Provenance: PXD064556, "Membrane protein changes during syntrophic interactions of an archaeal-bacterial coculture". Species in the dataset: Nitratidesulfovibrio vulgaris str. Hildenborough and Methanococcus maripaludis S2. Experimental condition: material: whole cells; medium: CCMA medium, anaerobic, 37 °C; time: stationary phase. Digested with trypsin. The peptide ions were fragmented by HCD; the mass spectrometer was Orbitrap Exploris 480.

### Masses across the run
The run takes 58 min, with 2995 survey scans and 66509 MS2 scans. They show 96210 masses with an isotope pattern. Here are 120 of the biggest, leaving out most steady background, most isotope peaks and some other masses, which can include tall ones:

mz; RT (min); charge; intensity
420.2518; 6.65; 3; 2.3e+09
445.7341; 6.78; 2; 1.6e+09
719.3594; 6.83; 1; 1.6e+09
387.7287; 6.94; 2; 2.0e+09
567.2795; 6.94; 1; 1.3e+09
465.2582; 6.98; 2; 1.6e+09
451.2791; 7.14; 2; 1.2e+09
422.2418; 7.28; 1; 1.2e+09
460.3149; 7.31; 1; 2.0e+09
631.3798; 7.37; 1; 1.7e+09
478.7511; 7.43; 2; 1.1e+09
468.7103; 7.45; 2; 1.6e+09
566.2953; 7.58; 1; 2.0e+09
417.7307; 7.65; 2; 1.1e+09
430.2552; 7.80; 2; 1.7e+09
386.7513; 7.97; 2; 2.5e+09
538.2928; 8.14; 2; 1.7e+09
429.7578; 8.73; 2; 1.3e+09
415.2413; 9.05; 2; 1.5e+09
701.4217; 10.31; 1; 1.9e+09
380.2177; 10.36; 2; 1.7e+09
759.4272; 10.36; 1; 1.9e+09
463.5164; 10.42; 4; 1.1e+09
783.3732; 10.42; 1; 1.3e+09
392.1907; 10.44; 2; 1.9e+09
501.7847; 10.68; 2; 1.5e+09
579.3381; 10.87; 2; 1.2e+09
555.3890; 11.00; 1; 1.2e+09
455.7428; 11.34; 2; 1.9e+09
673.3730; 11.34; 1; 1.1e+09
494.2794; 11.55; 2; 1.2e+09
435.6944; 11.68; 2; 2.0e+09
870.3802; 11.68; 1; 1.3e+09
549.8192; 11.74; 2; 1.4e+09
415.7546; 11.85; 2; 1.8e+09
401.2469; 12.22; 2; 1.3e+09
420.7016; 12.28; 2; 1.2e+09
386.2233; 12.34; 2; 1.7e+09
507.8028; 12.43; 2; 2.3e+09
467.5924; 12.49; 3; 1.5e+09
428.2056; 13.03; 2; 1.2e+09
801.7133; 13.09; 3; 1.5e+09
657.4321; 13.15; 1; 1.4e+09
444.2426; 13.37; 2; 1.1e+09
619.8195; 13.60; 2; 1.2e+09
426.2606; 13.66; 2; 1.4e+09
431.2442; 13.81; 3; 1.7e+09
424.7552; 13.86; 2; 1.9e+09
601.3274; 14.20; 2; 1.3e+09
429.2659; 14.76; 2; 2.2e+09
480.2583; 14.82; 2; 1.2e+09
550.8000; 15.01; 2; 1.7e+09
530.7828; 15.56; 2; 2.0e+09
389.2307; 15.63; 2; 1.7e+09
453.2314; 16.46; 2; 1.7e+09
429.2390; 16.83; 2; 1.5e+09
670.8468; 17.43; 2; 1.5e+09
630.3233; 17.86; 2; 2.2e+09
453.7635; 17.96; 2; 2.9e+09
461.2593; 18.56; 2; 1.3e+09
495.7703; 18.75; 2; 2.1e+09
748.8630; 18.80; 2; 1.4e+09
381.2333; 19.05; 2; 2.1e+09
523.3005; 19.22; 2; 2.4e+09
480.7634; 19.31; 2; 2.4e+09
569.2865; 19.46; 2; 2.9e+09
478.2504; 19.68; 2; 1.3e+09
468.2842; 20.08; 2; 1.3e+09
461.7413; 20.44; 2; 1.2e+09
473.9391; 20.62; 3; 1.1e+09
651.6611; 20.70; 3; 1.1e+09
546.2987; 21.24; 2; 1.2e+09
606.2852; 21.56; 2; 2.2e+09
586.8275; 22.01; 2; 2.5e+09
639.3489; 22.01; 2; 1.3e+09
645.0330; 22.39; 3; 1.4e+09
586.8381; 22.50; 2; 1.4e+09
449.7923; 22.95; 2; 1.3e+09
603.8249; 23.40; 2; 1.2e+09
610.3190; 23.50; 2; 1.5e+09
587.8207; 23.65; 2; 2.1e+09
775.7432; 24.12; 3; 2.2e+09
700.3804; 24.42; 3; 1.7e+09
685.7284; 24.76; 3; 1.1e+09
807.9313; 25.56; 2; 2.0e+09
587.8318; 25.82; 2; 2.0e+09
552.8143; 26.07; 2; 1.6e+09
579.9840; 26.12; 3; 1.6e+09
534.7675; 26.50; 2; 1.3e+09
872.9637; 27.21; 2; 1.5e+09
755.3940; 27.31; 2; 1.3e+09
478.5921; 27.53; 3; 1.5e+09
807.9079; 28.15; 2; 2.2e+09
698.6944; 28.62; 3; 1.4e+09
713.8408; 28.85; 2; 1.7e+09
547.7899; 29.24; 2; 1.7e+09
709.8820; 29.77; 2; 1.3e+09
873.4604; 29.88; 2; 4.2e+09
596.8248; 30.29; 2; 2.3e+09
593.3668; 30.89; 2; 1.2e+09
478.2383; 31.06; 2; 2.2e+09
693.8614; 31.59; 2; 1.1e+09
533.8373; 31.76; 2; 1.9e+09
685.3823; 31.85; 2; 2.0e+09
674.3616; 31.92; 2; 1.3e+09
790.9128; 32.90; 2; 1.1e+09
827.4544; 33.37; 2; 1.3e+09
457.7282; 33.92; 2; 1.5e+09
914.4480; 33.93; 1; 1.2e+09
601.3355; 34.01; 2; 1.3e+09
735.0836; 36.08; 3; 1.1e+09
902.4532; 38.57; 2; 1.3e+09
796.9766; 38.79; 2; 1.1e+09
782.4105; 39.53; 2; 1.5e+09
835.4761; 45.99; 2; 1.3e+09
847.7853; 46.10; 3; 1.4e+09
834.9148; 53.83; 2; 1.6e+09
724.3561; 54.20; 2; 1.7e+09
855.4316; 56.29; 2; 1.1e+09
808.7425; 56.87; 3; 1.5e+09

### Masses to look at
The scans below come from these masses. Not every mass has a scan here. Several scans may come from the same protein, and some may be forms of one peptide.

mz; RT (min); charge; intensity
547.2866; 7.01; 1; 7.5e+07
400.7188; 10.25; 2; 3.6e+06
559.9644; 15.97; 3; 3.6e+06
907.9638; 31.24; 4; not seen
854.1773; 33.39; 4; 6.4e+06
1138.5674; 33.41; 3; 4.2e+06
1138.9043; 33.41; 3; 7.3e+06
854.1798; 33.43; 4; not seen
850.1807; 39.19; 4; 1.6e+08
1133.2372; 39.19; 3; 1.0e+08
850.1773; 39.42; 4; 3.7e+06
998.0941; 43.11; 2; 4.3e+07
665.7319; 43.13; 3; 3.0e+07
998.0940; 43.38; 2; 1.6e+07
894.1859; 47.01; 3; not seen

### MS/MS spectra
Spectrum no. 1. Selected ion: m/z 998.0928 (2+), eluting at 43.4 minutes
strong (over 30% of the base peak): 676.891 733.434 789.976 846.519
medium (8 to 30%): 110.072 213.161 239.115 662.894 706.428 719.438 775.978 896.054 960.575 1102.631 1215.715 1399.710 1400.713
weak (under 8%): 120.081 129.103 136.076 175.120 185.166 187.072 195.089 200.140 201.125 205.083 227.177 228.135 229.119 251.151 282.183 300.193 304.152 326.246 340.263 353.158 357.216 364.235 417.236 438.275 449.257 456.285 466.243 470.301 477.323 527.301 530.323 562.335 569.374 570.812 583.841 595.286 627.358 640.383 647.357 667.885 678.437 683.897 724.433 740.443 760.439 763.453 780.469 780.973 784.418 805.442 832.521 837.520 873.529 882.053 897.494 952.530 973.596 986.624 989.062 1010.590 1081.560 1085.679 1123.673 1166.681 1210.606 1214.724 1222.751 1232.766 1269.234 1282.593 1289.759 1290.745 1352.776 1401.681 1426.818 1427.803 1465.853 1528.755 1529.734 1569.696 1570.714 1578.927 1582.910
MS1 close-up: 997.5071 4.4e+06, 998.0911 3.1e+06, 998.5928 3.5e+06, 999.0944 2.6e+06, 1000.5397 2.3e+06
Assignments: 205.083 = y2, 304.152 = y3, 417.236 = y4, 530.323 = y5, 780.469 = y7, 1289.759 = y12, 1426.818 = y13, 1582.910 = y15, 213.161 = b2, 300.193 = b3, 470.301 = b5, 569.374 = b6, 706.428 = b7, 763.453 = b8, 973.596 = b10, 1102.631 = b11, 1215.715 = b12, 1352.776 = b13, 676.891 = b13^2+, 1465.853 = b14, 733.434 = b14^2+, 789.976 = b15^2+, 846.519 = b16^2+, 896.054 = b17^2+, 960.575 = b18^2+, 187.072 = y2-H2O, 1214.724 = y11-H2O, 282.183 = b3-H2O, 667.885 = b13-H2O^2+, 724.433 = b14-H2O^2+, 780.973 = b15-H2O^2+, 837.520 = b16-H2O^2+, 185.166 = a2, 678.437 = a7, 195.089 = int. HG, 201.125 = int. LS, 227.177 = int. LI, 229.119 = int. VE, 251.151 = int. LH, 326.246 = int. ILV, 340.263 = int. LIL, 357.216 = int. SLGV, 364.235 = int. LHL, 477.323 = int. LHLI, 110.072 = imm. H
Call: VLSLGVHGPLELHLILVEG
Probability correct: 0.99
Protein: LUD domain-containing protein (DVU_3032, Q726S4, Nitratidesulfovibrio vulgaris)

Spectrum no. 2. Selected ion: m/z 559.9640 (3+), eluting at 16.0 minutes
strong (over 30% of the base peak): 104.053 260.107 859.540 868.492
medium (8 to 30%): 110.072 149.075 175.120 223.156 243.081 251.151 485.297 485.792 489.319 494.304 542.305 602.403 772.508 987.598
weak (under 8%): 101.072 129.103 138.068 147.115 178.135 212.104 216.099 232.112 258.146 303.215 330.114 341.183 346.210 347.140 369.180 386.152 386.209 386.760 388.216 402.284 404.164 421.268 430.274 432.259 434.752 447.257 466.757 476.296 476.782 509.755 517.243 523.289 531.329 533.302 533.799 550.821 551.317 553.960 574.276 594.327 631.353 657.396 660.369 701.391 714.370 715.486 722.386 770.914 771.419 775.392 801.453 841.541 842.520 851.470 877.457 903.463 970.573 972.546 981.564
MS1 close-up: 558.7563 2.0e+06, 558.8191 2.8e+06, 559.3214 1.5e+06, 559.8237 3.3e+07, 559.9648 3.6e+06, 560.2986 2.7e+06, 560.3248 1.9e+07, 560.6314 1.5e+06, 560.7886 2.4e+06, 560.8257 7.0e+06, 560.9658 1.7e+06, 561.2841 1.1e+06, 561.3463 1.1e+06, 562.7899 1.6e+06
Assignments: 175.120 = y1, 432.259 = y4, 531.329 = y5, 660.369 = y6, 775.392 = y7, 714.370 = y14^2+, 770.914 = y15^2+, 251.151 = b2, 388.216 = b7^2+, 509.755 = b10^2+, 574.276 = b11^2+, 223.156 = a2, 553.960 = p-H2O^3+, 110.072 = imm. H, 771.419 = y15^2+ isotope
Call: HLRPGVDGADEVGSLR
Probability correct: 0.99
Protein: Uncharacterized protein (Dvul_0837, A0A0H3A8R0, Nitratidesulfovibrio vulgaris)
Probably co-isolated: HLPNPLTAQK (2+, m/z 559.82): 147.115 = y1, 346.210 = y3, 447.257 = y4, 657.396 = y6, 868.492 = y8

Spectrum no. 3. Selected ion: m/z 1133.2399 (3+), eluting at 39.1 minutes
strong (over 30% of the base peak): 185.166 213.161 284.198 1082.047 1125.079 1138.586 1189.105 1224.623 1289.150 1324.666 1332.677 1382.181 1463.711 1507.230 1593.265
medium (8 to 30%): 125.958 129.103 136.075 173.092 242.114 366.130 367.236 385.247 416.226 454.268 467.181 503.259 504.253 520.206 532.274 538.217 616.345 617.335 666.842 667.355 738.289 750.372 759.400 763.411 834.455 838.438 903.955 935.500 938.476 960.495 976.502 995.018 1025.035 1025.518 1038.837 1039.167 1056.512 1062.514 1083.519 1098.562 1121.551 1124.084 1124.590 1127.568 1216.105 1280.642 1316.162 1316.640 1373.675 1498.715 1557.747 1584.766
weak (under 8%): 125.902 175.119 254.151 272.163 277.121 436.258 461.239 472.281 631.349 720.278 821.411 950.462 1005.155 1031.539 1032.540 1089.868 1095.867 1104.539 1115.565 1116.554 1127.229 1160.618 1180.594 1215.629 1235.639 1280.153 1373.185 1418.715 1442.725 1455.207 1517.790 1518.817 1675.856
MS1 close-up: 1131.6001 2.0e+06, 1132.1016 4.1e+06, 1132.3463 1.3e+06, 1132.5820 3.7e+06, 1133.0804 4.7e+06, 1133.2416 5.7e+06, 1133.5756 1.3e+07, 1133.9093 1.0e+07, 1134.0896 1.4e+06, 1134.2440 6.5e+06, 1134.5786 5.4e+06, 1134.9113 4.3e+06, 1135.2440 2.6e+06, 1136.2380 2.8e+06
Assignments: 175.119 = y1, 416.226 = y4, 503.259 = y5, 616.345 = y6, 763.411 = y7, 834.455 = y8, 935.500 = y9, 1098.562 = y10, 1332.677 = y12, 666.842 = y12^2+, 1517.790 = y14, 759.400 = y14^2+, 1675.856 = y16, 838.438 = y16^2+, 903.955 = y17^2+, 960.495 = y18^2+, 1138.586 = y21^2+, 1189.105 = y22^2+, 1224.623 = y23^2+, 1289.150 = y24^2+, 1324.666 = y25^2+, 1382.181 = y26^2+, 1463.711 = y27^2+, 1507.230 = y28^2+, 1557.747 = y29^2+, 1038.837 = y29^3+, 1593.265 = y30^2+, 1062.514 = y30^3+, 213.161 = b2, 284.198 = b3, 385.247 = b4, 472.281 = b5, 750.372 = b7, 821.411 = b8, 950.462 = b9, 1082.047 = b21^2+, 1180.594 = y22-NH3^2+, 1215.629 = y23-H2O^2+, 1216.105 = y23-NH3^2+, 1280.153 = y24-H2O^2+, 1280.642 = y24-NH3^2+, 1316.162 = y25-NH3^2+, 1373.185 = y26-H2O^2+, 1373.675 = y26-NH3^2+, 1455.207 = y27-NH3^2+, 1498.715 = y28-NH3^2+, 1584.766 = y30-NH3^2+, 367.236 = b4-H2O, 454.268 = b5-H2O, 617.335 = b6-H2O, 1104.539 = b11-H2O, 185.166 = a2, 1127.229 = p-H2O^3+, 1127.568 = p-NH3^3+, 173.092 = int. AT, 242.114 = int. SGP, 254.151 = int. VAT-H2O, 272.163 = int. VAT, 366.130 = int. SYD, 467.181 = int. TSYD, 136.075 = imm. Y, 1039.167 = y29^3+ isotope
Call: IVATSYDAEATLNELMGTGKPHYTAFISGPSR
Probability correct: 0.99
Protein: LUD domain-containing protein (DVU_3032, Q726S4, Nitratidesulfovibrio vulgaris)

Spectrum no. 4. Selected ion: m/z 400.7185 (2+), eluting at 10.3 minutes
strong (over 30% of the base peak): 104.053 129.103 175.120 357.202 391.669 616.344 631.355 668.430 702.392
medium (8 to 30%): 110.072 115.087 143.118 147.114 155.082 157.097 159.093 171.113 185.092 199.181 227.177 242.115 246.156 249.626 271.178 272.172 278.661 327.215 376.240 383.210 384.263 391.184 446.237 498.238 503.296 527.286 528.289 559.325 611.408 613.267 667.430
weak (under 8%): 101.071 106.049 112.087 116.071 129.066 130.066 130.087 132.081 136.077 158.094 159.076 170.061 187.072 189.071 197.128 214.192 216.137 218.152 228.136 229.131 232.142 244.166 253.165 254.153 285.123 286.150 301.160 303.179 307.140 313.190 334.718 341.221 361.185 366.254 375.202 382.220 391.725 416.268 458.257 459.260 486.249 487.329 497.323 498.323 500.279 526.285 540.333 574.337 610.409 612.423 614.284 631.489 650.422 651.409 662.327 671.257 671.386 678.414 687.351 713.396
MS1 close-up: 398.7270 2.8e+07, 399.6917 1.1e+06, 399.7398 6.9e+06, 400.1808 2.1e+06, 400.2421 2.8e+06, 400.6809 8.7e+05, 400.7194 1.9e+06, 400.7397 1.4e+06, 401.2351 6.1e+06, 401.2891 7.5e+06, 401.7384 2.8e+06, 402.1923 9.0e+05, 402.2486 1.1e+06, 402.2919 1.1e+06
Assignments: 175.120 = y1, 246.156 = y2, 375.202 = y3, 446.237 = y4, 559.325 = y5, 616.344 = y6, 713.396 = y7, 357.202 = y7^2+, 185.092 = b2, 242.115 = b3, 158.094 = y1-NH3, 229.131 = y2-NH3, 157.097 = a2, 112.087 = imm. R-NH3
Call: SPGLAEAR
Probability correct: 0.99
Protein: Uncharacterized protein (Dvul_0837, A0A0H3A8R0, Nitratidesulfovibrio vulgaris)
Probably co-isolated: MGIRPPK (2+, m/z 399.74): 147.114 = y1, 189.071 = b2, 244.166 = y2, 341.221 = y3, 458.257 = b4, 497.323 = y4, 610.409 = y5, 667.430 = y6

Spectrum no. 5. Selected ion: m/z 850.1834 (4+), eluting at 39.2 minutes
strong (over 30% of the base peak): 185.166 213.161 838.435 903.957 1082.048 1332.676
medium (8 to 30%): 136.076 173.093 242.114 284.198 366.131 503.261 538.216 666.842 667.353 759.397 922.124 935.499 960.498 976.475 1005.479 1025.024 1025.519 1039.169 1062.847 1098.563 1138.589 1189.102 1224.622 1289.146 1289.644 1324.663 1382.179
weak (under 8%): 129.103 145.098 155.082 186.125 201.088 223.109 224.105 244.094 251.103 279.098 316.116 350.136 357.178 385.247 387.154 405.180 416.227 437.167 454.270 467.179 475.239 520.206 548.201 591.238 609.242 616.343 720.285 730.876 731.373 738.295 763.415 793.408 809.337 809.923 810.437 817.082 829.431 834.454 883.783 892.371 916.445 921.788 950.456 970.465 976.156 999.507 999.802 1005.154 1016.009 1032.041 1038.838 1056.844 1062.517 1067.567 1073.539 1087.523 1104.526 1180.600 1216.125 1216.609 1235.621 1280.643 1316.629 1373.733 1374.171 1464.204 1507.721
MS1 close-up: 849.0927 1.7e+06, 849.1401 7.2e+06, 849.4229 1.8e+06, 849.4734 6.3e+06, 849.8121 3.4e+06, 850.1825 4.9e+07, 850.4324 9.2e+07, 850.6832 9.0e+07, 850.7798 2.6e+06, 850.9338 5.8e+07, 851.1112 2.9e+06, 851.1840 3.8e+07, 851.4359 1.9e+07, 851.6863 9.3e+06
Same neutral mass as scan 3, in a different charge state and at about the same time. Recurring here: scan 3's y21^2+, y22^2+, y23^2+, y24^2+, y25^2+, y26^2+, y29^3+ and y30^3+.
Assignments: 416.227 = y4, 503.261 = y5, 616.343 = y6, 763.415 = y7, 834.454 = y8, 935.499 = y9, 1098.563 = y10, 1332.676 = y12, 666.842 = y12^2+, 759.397 = y14^2+, 809.923 = y15^2+, 838.435 = y16^2+, 903.957 = y17^2+, 960.498 = y18^2+, 1025.024 = y19^2+, 1138.589 = y21^2+, 1189.102 = y22^2+, 1224.622 = y23^2+, 1289.146 = y24^2+, 1324.663 = y25^2+, 1382.179 = y26^2+, 921.788 = y26^3+, 1005.154 = y28^3+, 1038.838 = y29^3+, 1062.517 = y30^3+, 213.161 = b2, 284.198 = b3, 385.247 = b4, 950.456 = b9, 1235.621 = b12, 1082.048 = b21^2+, 829.431 = y16-H2O^2+, 1016.009 = y19-H2O^2+, 1180.600 = y22-NH3^2+, 1280.643 = y24-NH3^2+, 454.270 = b5-H2O, 1104.526 = b11-H2O, 185.166 = a2, 145.098 = int. AT-CO, 155.082 = int. GP, 173.093 = int. AT, 186.125 = int. GK, 201.088 = int. AE, 223.109 = int. SY-CO, 224.105 = int. SGP-H2O, 242.114 = int. SGP, 244.094 = int. NE, 251.103 = int. SY, 279.098 = int. YD, 316.116 = int. DAE, 350.136 = int. YDA, 357.178 = int. LNE, 366.131 = int. SYD, 387.154 = int. DAEA, 437.167 = int. SYDA, 467.179 = int. TSYD, 136.076 = imm. Y, 922.124 = y26^3+ isotope, 1025.519 = y19^2+ isotope, 1039.169 = y29^3+ isotope, 1062.847 = y30^3+ isotope, 1289.644 = y24^2+ isotope
Call: IVATSYDAEATLNELMGTGKPHYTAFISGPSR
Probability correct: 0.99
Protein: LUD domain-containing protein (DVU_3032, Q726S4, Nitratidesulfovibrio vulgaris)

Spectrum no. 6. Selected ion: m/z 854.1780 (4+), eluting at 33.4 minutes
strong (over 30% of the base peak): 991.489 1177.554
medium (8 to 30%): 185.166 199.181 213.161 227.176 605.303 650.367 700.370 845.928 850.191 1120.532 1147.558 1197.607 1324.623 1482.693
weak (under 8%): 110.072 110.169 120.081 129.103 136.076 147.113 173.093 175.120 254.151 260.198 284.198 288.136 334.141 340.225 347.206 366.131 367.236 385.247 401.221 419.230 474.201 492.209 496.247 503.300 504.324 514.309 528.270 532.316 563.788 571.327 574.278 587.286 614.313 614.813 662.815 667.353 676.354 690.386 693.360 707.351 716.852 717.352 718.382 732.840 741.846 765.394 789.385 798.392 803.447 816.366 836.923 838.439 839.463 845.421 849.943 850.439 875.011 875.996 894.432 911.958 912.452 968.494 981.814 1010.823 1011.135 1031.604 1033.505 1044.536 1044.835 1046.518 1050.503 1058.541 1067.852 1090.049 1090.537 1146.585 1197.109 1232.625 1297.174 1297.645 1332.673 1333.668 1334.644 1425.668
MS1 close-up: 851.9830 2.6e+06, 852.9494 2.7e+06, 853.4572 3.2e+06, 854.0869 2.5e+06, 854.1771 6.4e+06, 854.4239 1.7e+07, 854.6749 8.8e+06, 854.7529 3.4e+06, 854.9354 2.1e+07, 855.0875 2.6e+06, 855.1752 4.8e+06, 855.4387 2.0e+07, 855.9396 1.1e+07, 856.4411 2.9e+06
Compared with scan 5, the neutral mass is about 15.98 Da heavier. The peaks in common include that scan's b2, b3, b4, y12 and y16^2+. Shifted by that mass, divided by the ion's charge: that scan's b21^2+ to 1090.049, y17^2+ to 911.958, y18^2+ to 968.494, y21^2+ to 1146.585, y22^2+ to 1197.109.
Assignments: 175.120 = y1, 1332.673 = y12, 838.439 = y16^2+, 911.958 = y17^2+, 968.494 = y18^2+, 1146.585 = y21^2+, 1197.109 = y22^2+, 798.392 = y22^3+, 1232.625 = y23^2+, 1067.852 = y30^3+, 213.161 = b2, 284.198 = b3, 385.247 = b4, 1090.049 = b21^2+, 367.236 = b4-H2O, 185.166 = a2, 110.072 = imm. H, 120.081 = imm. F, 136.076 = imm. Y, 912.452 = y17^2+ isotope, 1197.607 = y22^2+ isotope, 1333.668 = y12 isotope
Call: IVATSYDAEATLNELM[Oxidation]GTGKPHYTAFISGPSR
Probability correct: 0.90
Protein: LUD domain-containing protein (DVU_3032, Q726S4, Nitratidesulfovibrio vulgaris)
Probably co-isolated: ILGTFGEPEDFGVATR (2+, m/z 854.94): 227.176 = b2, 347.206 = y3, 503.300 = y5, 532.316 = b5, 650.367 = y6, 718.382 = b7, 765.394 = y7, 894.432 = y8, 991.489 = y9, 1120.532 = y10, 1177.554 = y11, 1324.623 = y12, 1425.668 = y13, 1482.693 = y14

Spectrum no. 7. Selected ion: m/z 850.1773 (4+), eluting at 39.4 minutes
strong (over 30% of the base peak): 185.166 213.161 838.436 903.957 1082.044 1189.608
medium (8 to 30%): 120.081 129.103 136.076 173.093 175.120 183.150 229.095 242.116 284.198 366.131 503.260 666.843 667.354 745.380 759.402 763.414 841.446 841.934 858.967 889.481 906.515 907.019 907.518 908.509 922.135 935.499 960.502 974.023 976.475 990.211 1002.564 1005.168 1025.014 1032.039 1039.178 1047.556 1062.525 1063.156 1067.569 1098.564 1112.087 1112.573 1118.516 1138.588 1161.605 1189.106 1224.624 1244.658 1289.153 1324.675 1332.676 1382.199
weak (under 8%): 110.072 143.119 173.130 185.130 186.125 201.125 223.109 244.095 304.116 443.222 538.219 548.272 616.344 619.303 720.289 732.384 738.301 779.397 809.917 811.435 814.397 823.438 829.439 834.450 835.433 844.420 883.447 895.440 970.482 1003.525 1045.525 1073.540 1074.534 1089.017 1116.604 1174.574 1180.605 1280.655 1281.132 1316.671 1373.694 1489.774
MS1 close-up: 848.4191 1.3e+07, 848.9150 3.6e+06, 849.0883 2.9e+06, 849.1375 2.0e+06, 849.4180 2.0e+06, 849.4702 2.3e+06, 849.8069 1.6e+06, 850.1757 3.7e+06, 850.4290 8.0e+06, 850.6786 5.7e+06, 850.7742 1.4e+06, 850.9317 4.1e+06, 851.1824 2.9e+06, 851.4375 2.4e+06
Same neutral mass as scan 3, at another charge and at about the same time. The peaks in common include scan 3's y17^2+, y18^2+, y21^2+, y22^2+, y23^2+, y24^2+, y25^2+ and y30^3+.
Assignments: 175.120 = y1, 503.260 = y5, 616.344 = y6, 763.414 = y7, 834.450 = y8, 935.499 = y9, 1098.564 = y10, 1332.676 = y12, 666.843 = y12^2+, 759.402 = y14^2+, 809.917 = y15^2+, 838.436 = y16^2+, 903.957 = y17^2+, 960.502 = y18^2+, 1025.014 = y19^2+, 1138.588 = y21^2+, 1189.106 = y22^2+, 1224.624 = y23^2+, 1289.153 = y24^2+, 1324.675 = y25^2+, 883.447 = y25^3+, 1062.525 = y30^3+, 213.161 = b2, 284.198 = b3, 1082.044 = b21^2+, 829.439 = y16-H2O^2+, 895.440 = y17-NH3^2+, 1180.605 = y22-NH3^2+, 1073.540 = b21-NH3^2+, 185.166 = a2, 173.093 = int. AT, 173.130 = int. IS-CO, 186.125 = int. GK, 201.125 = int. IS, 242.116 = int. SGP, 244.095 = int. NE, 366.131 = int. SYD, 110.072 = imm. H, 120.081 = imm. F, 136.076 = imm. Y, 1189.608 = y22^2+ isotope
Call: IVATSYDAEATLNELMGTGKPHYTAFISGPSR
Probability correct: 0.99
Protein: LUD domain-containing protein (DVU_3032, Q726S4, Nitratidesulfovibrio vulgaris)

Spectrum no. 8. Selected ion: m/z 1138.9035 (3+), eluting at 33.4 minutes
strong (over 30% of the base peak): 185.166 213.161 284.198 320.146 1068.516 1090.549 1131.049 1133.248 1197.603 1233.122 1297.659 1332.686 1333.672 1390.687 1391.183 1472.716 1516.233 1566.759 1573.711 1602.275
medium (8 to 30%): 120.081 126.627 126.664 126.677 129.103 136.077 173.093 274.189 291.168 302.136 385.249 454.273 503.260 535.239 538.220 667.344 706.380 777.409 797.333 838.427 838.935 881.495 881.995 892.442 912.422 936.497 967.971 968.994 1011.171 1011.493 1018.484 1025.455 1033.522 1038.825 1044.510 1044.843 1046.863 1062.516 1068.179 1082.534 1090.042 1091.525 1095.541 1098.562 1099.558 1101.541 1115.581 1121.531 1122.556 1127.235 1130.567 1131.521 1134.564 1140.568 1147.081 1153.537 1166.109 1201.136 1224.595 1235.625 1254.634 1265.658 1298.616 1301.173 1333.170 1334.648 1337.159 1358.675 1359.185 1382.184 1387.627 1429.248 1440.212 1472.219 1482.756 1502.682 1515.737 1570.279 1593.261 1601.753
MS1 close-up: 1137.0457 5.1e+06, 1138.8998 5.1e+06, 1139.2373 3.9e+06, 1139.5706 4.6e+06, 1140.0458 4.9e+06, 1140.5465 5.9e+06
Assignments: none
Call: no confident match

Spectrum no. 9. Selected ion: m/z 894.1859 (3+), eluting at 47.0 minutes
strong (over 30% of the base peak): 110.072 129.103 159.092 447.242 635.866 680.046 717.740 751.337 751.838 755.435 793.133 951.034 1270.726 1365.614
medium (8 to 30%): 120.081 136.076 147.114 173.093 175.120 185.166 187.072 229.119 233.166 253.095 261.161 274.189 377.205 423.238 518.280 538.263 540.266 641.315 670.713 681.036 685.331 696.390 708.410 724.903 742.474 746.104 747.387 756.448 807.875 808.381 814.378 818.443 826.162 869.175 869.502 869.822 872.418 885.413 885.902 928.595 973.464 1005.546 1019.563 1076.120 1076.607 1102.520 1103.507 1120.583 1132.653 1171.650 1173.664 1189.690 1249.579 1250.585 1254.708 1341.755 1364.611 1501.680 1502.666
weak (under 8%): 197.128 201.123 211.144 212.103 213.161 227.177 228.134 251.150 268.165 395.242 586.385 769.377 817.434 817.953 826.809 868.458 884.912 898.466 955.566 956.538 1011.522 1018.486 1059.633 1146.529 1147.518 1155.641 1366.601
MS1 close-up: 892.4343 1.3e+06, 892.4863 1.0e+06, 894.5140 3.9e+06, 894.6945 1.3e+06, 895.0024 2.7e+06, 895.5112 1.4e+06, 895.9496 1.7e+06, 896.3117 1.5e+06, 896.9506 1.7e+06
Against scan 1, this peptide measures about 685.36 Da heavier. Shifted by that mass, divided by the ion's charge: that scan's b5 to 1155.641 (b11 here), b13^2+ to 1019.563 (b19^2+ here), b14^2+ to 1076.120 (b20^2+ here), b15^2+ to 1132.653 (b21^2+ here).
Assignments: 173.093 = b2, 1155.641 = b11, 1254.708 = b12, 696.390 = b13^2+, 724.903 = b14^2+, 951.034 = b18^2+, 1019.563 = b19^2+, 1076.120 = b20^2+, 1132.653 = b21^2+, 187.072 = y2-H2O, 110.072 = imm. H
Call: TADIERVLSLGVHGPLELHLILVEG
Probability correct: 0.90
Protein: LUD domain-containing protein (DVU_3032, Q726S4, Nitratidesulfovibrio vulgaris)
Probably co-isolated: LFWAPNMSVGVNVLLK (2+, m/z 894.50): 147.114 = y1, 261.161 = b2, 447.242 = b3, 518.280 = b4, 1059.633 = y10, 1270.726 = y12

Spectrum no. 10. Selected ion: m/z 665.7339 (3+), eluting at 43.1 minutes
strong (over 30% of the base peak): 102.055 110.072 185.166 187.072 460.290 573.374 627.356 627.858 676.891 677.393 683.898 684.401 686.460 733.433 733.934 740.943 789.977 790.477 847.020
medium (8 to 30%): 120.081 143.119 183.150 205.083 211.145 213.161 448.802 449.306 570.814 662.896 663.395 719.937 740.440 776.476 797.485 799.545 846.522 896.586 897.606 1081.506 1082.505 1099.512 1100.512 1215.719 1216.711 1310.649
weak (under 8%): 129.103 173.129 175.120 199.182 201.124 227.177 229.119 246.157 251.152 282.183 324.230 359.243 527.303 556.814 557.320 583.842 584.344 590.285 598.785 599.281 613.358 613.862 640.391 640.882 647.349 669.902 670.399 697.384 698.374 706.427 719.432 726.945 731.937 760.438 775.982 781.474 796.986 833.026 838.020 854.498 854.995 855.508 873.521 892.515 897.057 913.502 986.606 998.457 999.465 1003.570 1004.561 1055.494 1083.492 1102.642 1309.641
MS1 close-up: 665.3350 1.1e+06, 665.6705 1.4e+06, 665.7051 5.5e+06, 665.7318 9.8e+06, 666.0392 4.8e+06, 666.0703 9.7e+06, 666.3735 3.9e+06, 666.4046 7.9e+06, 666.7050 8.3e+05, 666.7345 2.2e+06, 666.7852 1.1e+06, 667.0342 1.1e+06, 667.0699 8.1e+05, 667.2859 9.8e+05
The same neutral mass as scan 1, in a different charge state and at about the same time. The peaks in common include scan 1's b2, b7, b12, b13^2+, b14^2+, b15^2+, b16^2+ and y2.
Assignments: 205.083 = y2, 213.161 = b2, 706.427 = b7, 1215.719 = b12, 676.891 = b13^2+, 733.433 = b14^2+, 789.977 = b15^2+, 846.522 = b16^2+, 187.072 = y2-H2O, 282.183 = b3-H2O, 185.166 = a2, 102.055 = imm. E, 110.072 = imm. H, 677.393 = b13^2+ isotope
Call: VLSLGVHGPLELHLILVEG
Probability correct: 0.99
Protein: LUD domain-containing protein (DVU_3032, Q726S4, Nitratidesulfovibrio vulgaris)
Probably co-isolated: GLFELHGDETPLILTLAR (3+, m/z 665.71): 175.120 = y1, 246.157 = y2, 359.243 = y3, 460.290 = y4, 573.374 = y5, 686.460 = y6, 799.545 = y7, 998.457 = b9, 1099.512 = b10, 1309.641 = b12

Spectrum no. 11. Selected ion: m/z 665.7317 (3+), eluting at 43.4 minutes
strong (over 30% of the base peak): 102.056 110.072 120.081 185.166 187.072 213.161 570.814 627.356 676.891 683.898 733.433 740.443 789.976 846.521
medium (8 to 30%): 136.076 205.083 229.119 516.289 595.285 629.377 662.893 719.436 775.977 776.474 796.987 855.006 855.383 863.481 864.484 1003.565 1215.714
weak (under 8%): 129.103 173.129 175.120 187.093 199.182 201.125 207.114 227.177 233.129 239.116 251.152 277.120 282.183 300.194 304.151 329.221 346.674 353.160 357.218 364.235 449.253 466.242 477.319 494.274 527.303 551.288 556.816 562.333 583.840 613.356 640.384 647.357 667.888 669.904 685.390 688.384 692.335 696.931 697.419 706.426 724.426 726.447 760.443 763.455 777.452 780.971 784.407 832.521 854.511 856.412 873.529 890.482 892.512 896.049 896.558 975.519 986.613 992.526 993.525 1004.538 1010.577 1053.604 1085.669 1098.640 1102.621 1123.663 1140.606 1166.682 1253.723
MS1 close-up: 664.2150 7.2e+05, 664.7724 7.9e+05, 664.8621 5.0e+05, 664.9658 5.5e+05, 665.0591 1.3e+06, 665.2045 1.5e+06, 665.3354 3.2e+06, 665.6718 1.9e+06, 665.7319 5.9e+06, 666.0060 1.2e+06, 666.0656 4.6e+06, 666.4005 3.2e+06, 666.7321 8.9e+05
The same neutral mass as scan 1, at another charge and at about the same time. Shared peaks include that scan's b12, b13^2+, b14^2+, b15^2+, b16^2+, b17^2+, y2 and y3.
Assignments: 205.083 = y2, 304.151 = y3, 213.161 = b2, 300.194 = b3, 706.426 = b7, 763.455 = b8, 1102.621 = b11, 1215.714 = b12, 676.891 = b13^2+, 733.433 = b14^2+, 789.976 = b15^2+, 846.521 = b16^2+, 896.049 = b17^2+, 187.072 = y2-H2O, 282.183 = b3-H2O, 667.888 = b13-H2O^2+, 724.426 = b14-H2O^2+, 780.971 = b15-H2O^2+, 185.166 = a2, 173.129 = int. LS-CO, 199.182 = int. LI-CO, 201.125 = int. LS, 227.177 = int. LI, 229.119 = int. VE, 251.152 = int. LH, 364.235 = int. LHL, 477.319 = int. LHLI, 102.056 = imm. E, 110.072 = imm. H, 896.558 = b17^2+ isotope
Call: VLSLGVHGPLELHLILVEG
Probability correct: 0.99
Protein: LUD domain-containing protein (DVU_3032, Q726S4, Nitratidesulfovibrio vulgaris)
Probably co-isolated: THNLEPYFESFINNLR (3+, m/z 665.34): 175.120 = y1, 239.116 = b2, 353.160 = b3, 466.242 = b4, 516.289 = y4, 595.285 = b5, 629.377 = y5, 692.335 = b6, 863.481 = y7, 992.526 = y8

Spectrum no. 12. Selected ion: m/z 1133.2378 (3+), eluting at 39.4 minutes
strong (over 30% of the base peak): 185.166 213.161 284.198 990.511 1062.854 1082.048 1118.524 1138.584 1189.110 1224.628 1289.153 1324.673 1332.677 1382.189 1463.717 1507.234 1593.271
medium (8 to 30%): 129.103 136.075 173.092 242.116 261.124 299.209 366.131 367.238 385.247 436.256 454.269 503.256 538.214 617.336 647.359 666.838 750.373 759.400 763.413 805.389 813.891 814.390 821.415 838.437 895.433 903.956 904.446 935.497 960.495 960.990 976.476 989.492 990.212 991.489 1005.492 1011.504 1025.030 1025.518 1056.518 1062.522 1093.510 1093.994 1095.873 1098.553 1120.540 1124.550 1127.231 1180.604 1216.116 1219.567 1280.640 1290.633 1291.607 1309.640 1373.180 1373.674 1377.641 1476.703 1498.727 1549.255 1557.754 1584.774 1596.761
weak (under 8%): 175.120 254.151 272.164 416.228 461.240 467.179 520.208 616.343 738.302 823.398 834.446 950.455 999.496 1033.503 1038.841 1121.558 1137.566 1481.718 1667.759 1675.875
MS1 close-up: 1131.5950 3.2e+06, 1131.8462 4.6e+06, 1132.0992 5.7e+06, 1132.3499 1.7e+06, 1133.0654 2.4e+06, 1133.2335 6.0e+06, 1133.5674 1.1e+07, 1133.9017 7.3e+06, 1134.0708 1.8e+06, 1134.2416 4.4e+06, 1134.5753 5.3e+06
Same precursor as scan 3 and at about the same time. The peaks in common include scan 3's y25^2+, y26^2+, y27^2+, y28^2+, y29^2+, y29^3+, y30^2+ and y30^3+.
Assignments: 175.120 = y1, 416.228 = y4, 503.256 = y5, 616.343 = y6, 763.413 = y7, 834.446 = y8, 935.497 = y9, 1098.553 = y10, 1332.677 = y12, 666.838 = y12^2+, 759.400 = y14^2+, 1675.875 = y16, 838.437 = y16^2+, 903.956 = y17^2+, 960.495 = y18^2+, 1025.030 = y19^2+, 1138.584 = y21^2+, 1189.110 = y22^2+, 1224.628 = y23^2+, 1289.153 = y24^2+, 1324.673 = y25^2+, 1382.189 = y26^2+, 1463.717 = y27^2+, 1507.234 = y28^2+, 1557.754 = y29^2+, 1038.841 = y29^3+, 1593.271 = y30^2+, 1062.522 = y30^3+, 213.161 = b2, 284.198 = b3, 385.247 = b4, 750.373 = b7, 821.415 = b8, 950.455 = b9, 1033.503 = b20^2+, 1082.048 = b21^2+, 895.433 = y17-NH3^2+, 1180.604 = y22-NH3^2+, 1216.116 = y23-NH3^2+, 1280.640 = y24-NH3^2+, 1373.180 = y26-H2O^2+, 1373.674 = y26-NH3^2+, 1498.727 = y28-NH3^2+, 1549.255 = y29-NH3^2+, 1584.774 = y30-NH3^2+, 367.238 = b4-H2O, 454.269 = b5-H2O, 617.336 = b6-H2O, 1309.640 = b25-NH3^2+, 185.166 = a2, 1127.231 = p-H2O^3+, 173.092 = int. AT, 242.116 = int. SGP, 254.151 = int. VAT-H2O, 272.164 = int. VAT, 366.131 = int. SYD, 467.179 = int. TSYD, 136.075 = imm. Y, 960.990 = y18^2+ isotope, 1062.854 = y30^3+ isotope
Call: IVATSYDAEATLNELMGTGKPHYTAFISGPSR
Probability correct: 0.99
Protein: LUD domain-containing protein (DVU_3032, Q726S4, Nitratidesulfovibrio vulgaris)

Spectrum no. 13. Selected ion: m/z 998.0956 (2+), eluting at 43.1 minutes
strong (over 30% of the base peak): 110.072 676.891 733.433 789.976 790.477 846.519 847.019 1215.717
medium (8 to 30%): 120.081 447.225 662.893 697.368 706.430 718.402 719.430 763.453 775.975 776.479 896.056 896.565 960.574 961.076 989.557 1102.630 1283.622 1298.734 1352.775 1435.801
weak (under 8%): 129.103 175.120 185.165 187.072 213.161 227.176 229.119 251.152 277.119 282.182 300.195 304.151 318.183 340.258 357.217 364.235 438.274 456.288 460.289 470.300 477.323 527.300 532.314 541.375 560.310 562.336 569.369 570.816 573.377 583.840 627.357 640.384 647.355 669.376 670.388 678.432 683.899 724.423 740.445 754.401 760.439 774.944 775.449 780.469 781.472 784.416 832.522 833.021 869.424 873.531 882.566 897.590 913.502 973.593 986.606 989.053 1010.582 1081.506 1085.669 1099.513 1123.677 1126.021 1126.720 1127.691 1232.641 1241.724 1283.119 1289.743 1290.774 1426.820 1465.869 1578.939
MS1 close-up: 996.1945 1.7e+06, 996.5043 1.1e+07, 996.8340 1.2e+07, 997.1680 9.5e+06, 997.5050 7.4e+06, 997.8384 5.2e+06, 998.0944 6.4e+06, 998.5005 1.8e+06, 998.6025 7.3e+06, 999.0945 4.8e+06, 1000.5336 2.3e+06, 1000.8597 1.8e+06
Same neutral mass as scan 10, in a different charge state and at about the same time. The peaks in common include scan 10's b2, b7, b12, b13^2+, b14^2+, b15^2+ and b16^2+.
Assignments: 304.151 = y3, 780.469 = y7, 1289.743 = y12, 1426.820 = y13, 213.161 = b2, 300.195 = b3, 470.300 = b5, 569.369 = b6, 706.430 = b7, 763.453 = b8, 973.593 = b10, 1102.630 = b11, 1215.717 = b12, 1352.775 = b13, 676.891 = b13^2+, 1465.869 = b14, 733.433 = b14^2+, 1578.939 = b15, 789.976 = b15^2+, 846.519 = b16^2+, 896.056 = b17^2+, 960.574 = b18^2+, 187.072 = y2-H2O, 282.182 = b3-H2O, 724.423 = b14-H2O^2+, 185.165 = a2, 541.375 = a6, 678.432 = a7, 227.176 = int. LI, 229.119 = int. VE, 251.152 = int. LH, 340.258 = int. LIL, 357.217 = int. SLGV, 364.235 = int. LHL, 477.323 = int. LHLI, 110.072 = imm. H, 790.477 = b15^2+ isotope, 847.019 = b16^2+ isotope, 961.076 = b18^2+ isotope
Call: VLSLGVHGPLELHLILVEG
Probability correct: 0.99
Protein: LUD domain-containing protein (DVU_3032, Q726S4, Nitratidesulfovibrio vulgaris)
Probably co-isolated: GLFELHGDETPLILTLAR (2+, m/z 998.06): 175.120 = y1, 318.183 = b3, 447.225 = b4, 460.289 = y4, 560.310 = b5, 573.377 = y5, 697.368 = b6, 869.424 = b8, 1099.513 = b10, 1241.724 = y11, 1298.734 = y12, 1435.801 = y13

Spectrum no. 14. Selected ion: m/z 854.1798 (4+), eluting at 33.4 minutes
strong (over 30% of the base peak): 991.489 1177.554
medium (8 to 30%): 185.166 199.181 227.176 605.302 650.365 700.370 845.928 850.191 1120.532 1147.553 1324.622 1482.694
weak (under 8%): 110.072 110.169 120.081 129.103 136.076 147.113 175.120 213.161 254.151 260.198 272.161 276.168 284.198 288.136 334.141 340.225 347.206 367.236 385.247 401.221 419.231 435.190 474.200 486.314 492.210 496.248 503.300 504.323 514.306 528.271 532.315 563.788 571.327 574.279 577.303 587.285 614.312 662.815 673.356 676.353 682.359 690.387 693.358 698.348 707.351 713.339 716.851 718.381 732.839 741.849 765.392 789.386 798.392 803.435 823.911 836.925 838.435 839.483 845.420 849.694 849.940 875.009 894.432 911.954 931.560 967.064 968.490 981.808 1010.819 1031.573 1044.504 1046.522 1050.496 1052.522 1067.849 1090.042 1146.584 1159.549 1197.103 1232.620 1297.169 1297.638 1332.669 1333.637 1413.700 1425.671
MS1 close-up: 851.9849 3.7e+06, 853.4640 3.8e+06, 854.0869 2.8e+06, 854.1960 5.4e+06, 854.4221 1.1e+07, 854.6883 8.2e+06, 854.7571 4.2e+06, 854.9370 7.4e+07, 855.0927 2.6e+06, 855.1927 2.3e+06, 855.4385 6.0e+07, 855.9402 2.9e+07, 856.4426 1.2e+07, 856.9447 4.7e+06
Same precursor as scan 6 and at about the same time. The peaks in common include scan 6's y12, y16^2+, y17^2+, y18^2+, y21^2+, y22^2+, y23^2+ and y30^3+.
Assignments: 175.120 = y1, 1332.669 = y12, 838.435 = y16^2+, 911.954 = y17^2+, 968.490 = y18^2+, 1146.584 = y21^2+, 1197.103 = y22^2+, 1232.620 = y23^2+, 1067.849 = y30^3+, 213.161 = b2, 284.198 = b3, 385.247 = b4, 1090.042 = b21^2+, 367.236 = b4-H2O, 185.166 = a2, 110.072 = imm. H, 120.081 = imm. F, 136.076 = imm. Y
Call: IVATSYDAEATLNELM[Oxidation]GTGKPHYTAFISGPSR
Probability correct: 0.90
Protein: LUD domain-containing protein (DVU_3032, Q726S4, Nitratidesulfovibrio vulgaris)
Probably co-isolated: ILGTFGEPEDFGVATR (2+, m/z 854.94): 227.176 = b2, 276.168 = y2, 347.206 = y3, 503.300 = y5, 532.315 = b5, 650.365 = y6, 718.381 = b7, 765.392 = y7, 894.432 = y8, 991.489 = y9, 1120.532 = y10, 1177.554 = y11, 1324.622 = y12, 1425.671 = y13, 1482.694 = y14

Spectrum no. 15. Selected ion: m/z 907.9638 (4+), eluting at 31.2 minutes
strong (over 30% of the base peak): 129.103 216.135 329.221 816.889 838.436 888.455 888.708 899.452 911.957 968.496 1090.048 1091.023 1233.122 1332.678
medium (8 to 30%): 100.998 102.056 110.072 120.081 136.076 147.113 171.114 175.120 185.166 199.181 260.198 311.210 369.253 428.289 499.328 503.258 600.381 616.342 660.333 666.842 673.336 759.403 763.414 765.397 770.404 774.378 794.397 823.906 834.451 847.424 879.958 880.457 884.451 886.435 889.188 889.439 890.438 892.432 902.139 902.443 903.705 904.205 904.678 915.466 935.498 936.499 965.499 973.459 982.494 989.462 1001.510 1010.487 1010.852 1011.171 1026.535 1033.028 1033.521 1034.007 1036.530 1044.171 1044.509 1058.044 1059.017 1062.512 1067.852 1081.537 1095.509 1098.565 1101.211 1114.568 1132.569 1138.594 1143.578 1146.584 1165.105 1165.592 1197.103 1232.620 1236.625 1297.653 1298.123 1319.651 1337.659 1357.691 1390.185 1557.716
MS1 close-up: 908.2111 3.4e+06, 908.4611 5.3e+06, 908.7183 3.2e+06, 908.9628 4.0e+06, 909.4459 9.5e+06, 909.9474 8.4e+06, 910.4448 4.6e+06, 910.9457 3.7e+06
Against scan 14, the neutral mass is about 215.14 Da heavier. Shared peaks include that scan's y12, y16^2+, y17^2+, y18^2+, y21^2+, y22^2+, y23^2+ and y30^3+. Shifted by that mass: scan 14's b2 to 428.289 (b4 here), b3 to 499.328 (b5 here), b4 to 600.381 (b6 here).
Assignments: 175.120 = y1, 503.258 = y5, 616.342 = y6, 763.414 = y7, 834.451 = y8, 935.498 = y9, 1098.565 = y10, 1332.678 = y12, 666.842 = y12^2+, 759.403 = y14^2+, 838.436 = y16^2+, 911.957 = y17^2+, 968.496 = y18^2+, 1033.028 = y19^2+, 1090.048 = y20^2+, 1146.584 = y21^2+, 1197.103 = y22^2+, 1232.620 = y23^2+, 1390.185 = y26^2+, 1010.487 = y28^3+, 1044.171 = y29^3+, 1067.852 = y30^3+, 216.135 = b2, 329.221 = b3, 428.289 = b4, 499.328 = b5, 600.381 = b6, 965.499 = b9, 1036.530 = b10, 1165.592 = b11, 1236.625 = b12, 1337.659 = b13, 847.424 = b16^2+, 1081.537 = y10-NH3, 879.958 = y17-CH4SO^2+, 936.499 = y18-CH4SO^2+, 1058.044 = y20-CH4SO^2+, 1165.105 = y22-CH4SO^2+, 311.210 = b3-H2O, 1319.651 = b13-H2O, 660.333 = b13-H2O^2+, 774.378 = b15-NH3^2+, 903.705 = p-NH3^4+, 171.114 = int. VA, 102.056 = imm. E, 110.072 = imm. H, 120.081 = imm. F, 136.076 = imm. Y, 880.457 = y17-CH4SO^2+ isotope, 1033.521 = y19^2+ isotope, 1044.509 = y29^3+ isotope, 1233.122 = y23^2+ isotope
Call: SKIVATSYDAEATLNELM[Oxidation]GTGKPHYTAFISGPSR
Probability correct: 0.99
Protein: LUD domain-containing protein (DVU_3032, Q726S4, Nitratidesulfovibrio vulgaris)

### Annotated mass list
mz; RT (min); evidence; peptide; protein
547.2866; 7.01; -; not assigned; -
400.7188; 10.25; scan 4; SPGLAEAR; Uncharacterized protein (A0A0H3A8R0)
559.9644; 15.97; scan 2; HLRPGVDGADEVGSLR; Uncharacterized protein (A0A0H3A8R0)
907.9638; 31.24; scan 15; SKIVATSYDAEATLNELM[Oxidation]GTGKPHYTAFISGPSR; LUD domain-containing protein (Q726S4)
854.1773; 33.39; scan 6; IVATSYDAEATLNELM[Oxidation]GTGKPHYTAFISGPSR; LUD domain-containing protein (Q726S4)
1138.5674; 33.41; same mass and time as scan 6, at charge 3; IVATSYDAEATLNELM[Oxidation]GTGKPHYTAFISGPSR; LUD domain-containing protein (Q726S4)
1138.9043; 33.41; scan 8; not assigned; -
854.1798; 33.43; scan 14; IVATSYDAEATLNELM[Oxidation]GTGKPHYTAFISGPSR; LUD domain-containing protein (Q726S4)
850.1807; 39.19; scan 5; IVATSYDAEATLNELMGTGKPHYTAFISGPSR; LUD domain-containing protein (Q726S4)
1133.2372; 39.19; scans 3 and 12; IVATSYDAEATLNELMGTGKPHYTAFISGPSR; LUD domain-containing protein (Q726S4)
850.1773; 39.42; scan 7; IVATSYDAEATLNELMGTGKPHYTAFISGPSR; LUD domain-containing protein (Q726S4)
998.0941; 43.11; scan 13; VLSLGVHGPLELHLILVEG; LUD domain-containing protein (Q726S4)
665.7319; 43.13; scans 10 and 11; VLSLGVHGPLELHLILVEG; LUD domain-containing protein (Q726S4)
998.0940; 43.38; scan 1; VLSLGVHGPLELHLILVEG; LUD domain-containing protein (Q726S4)
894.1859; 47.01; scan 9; TADIERVLSLGVHGPLELHLILVEG; LUD domain-containing protein (Q726S4)

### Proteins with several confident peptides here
- Scans 1, 3, 5, 6, 7, 9, 10, 11, 12, 13, 14 and 15: 4 peptides of LUD domain-containing protein (DVU_3032, Q726S4, Nitratidesulfovibrio vulgaris). These scans cover residues 151-209 of its 209 residues.
- Scans 2 and 4: 2 peptides of Uncharacterized protein (Dvul_0837, A0A0H3A8R0, Nitratidesulfovibrio vulgaris). These scans cover residues 181-188 and 367-382 of its 698 residues.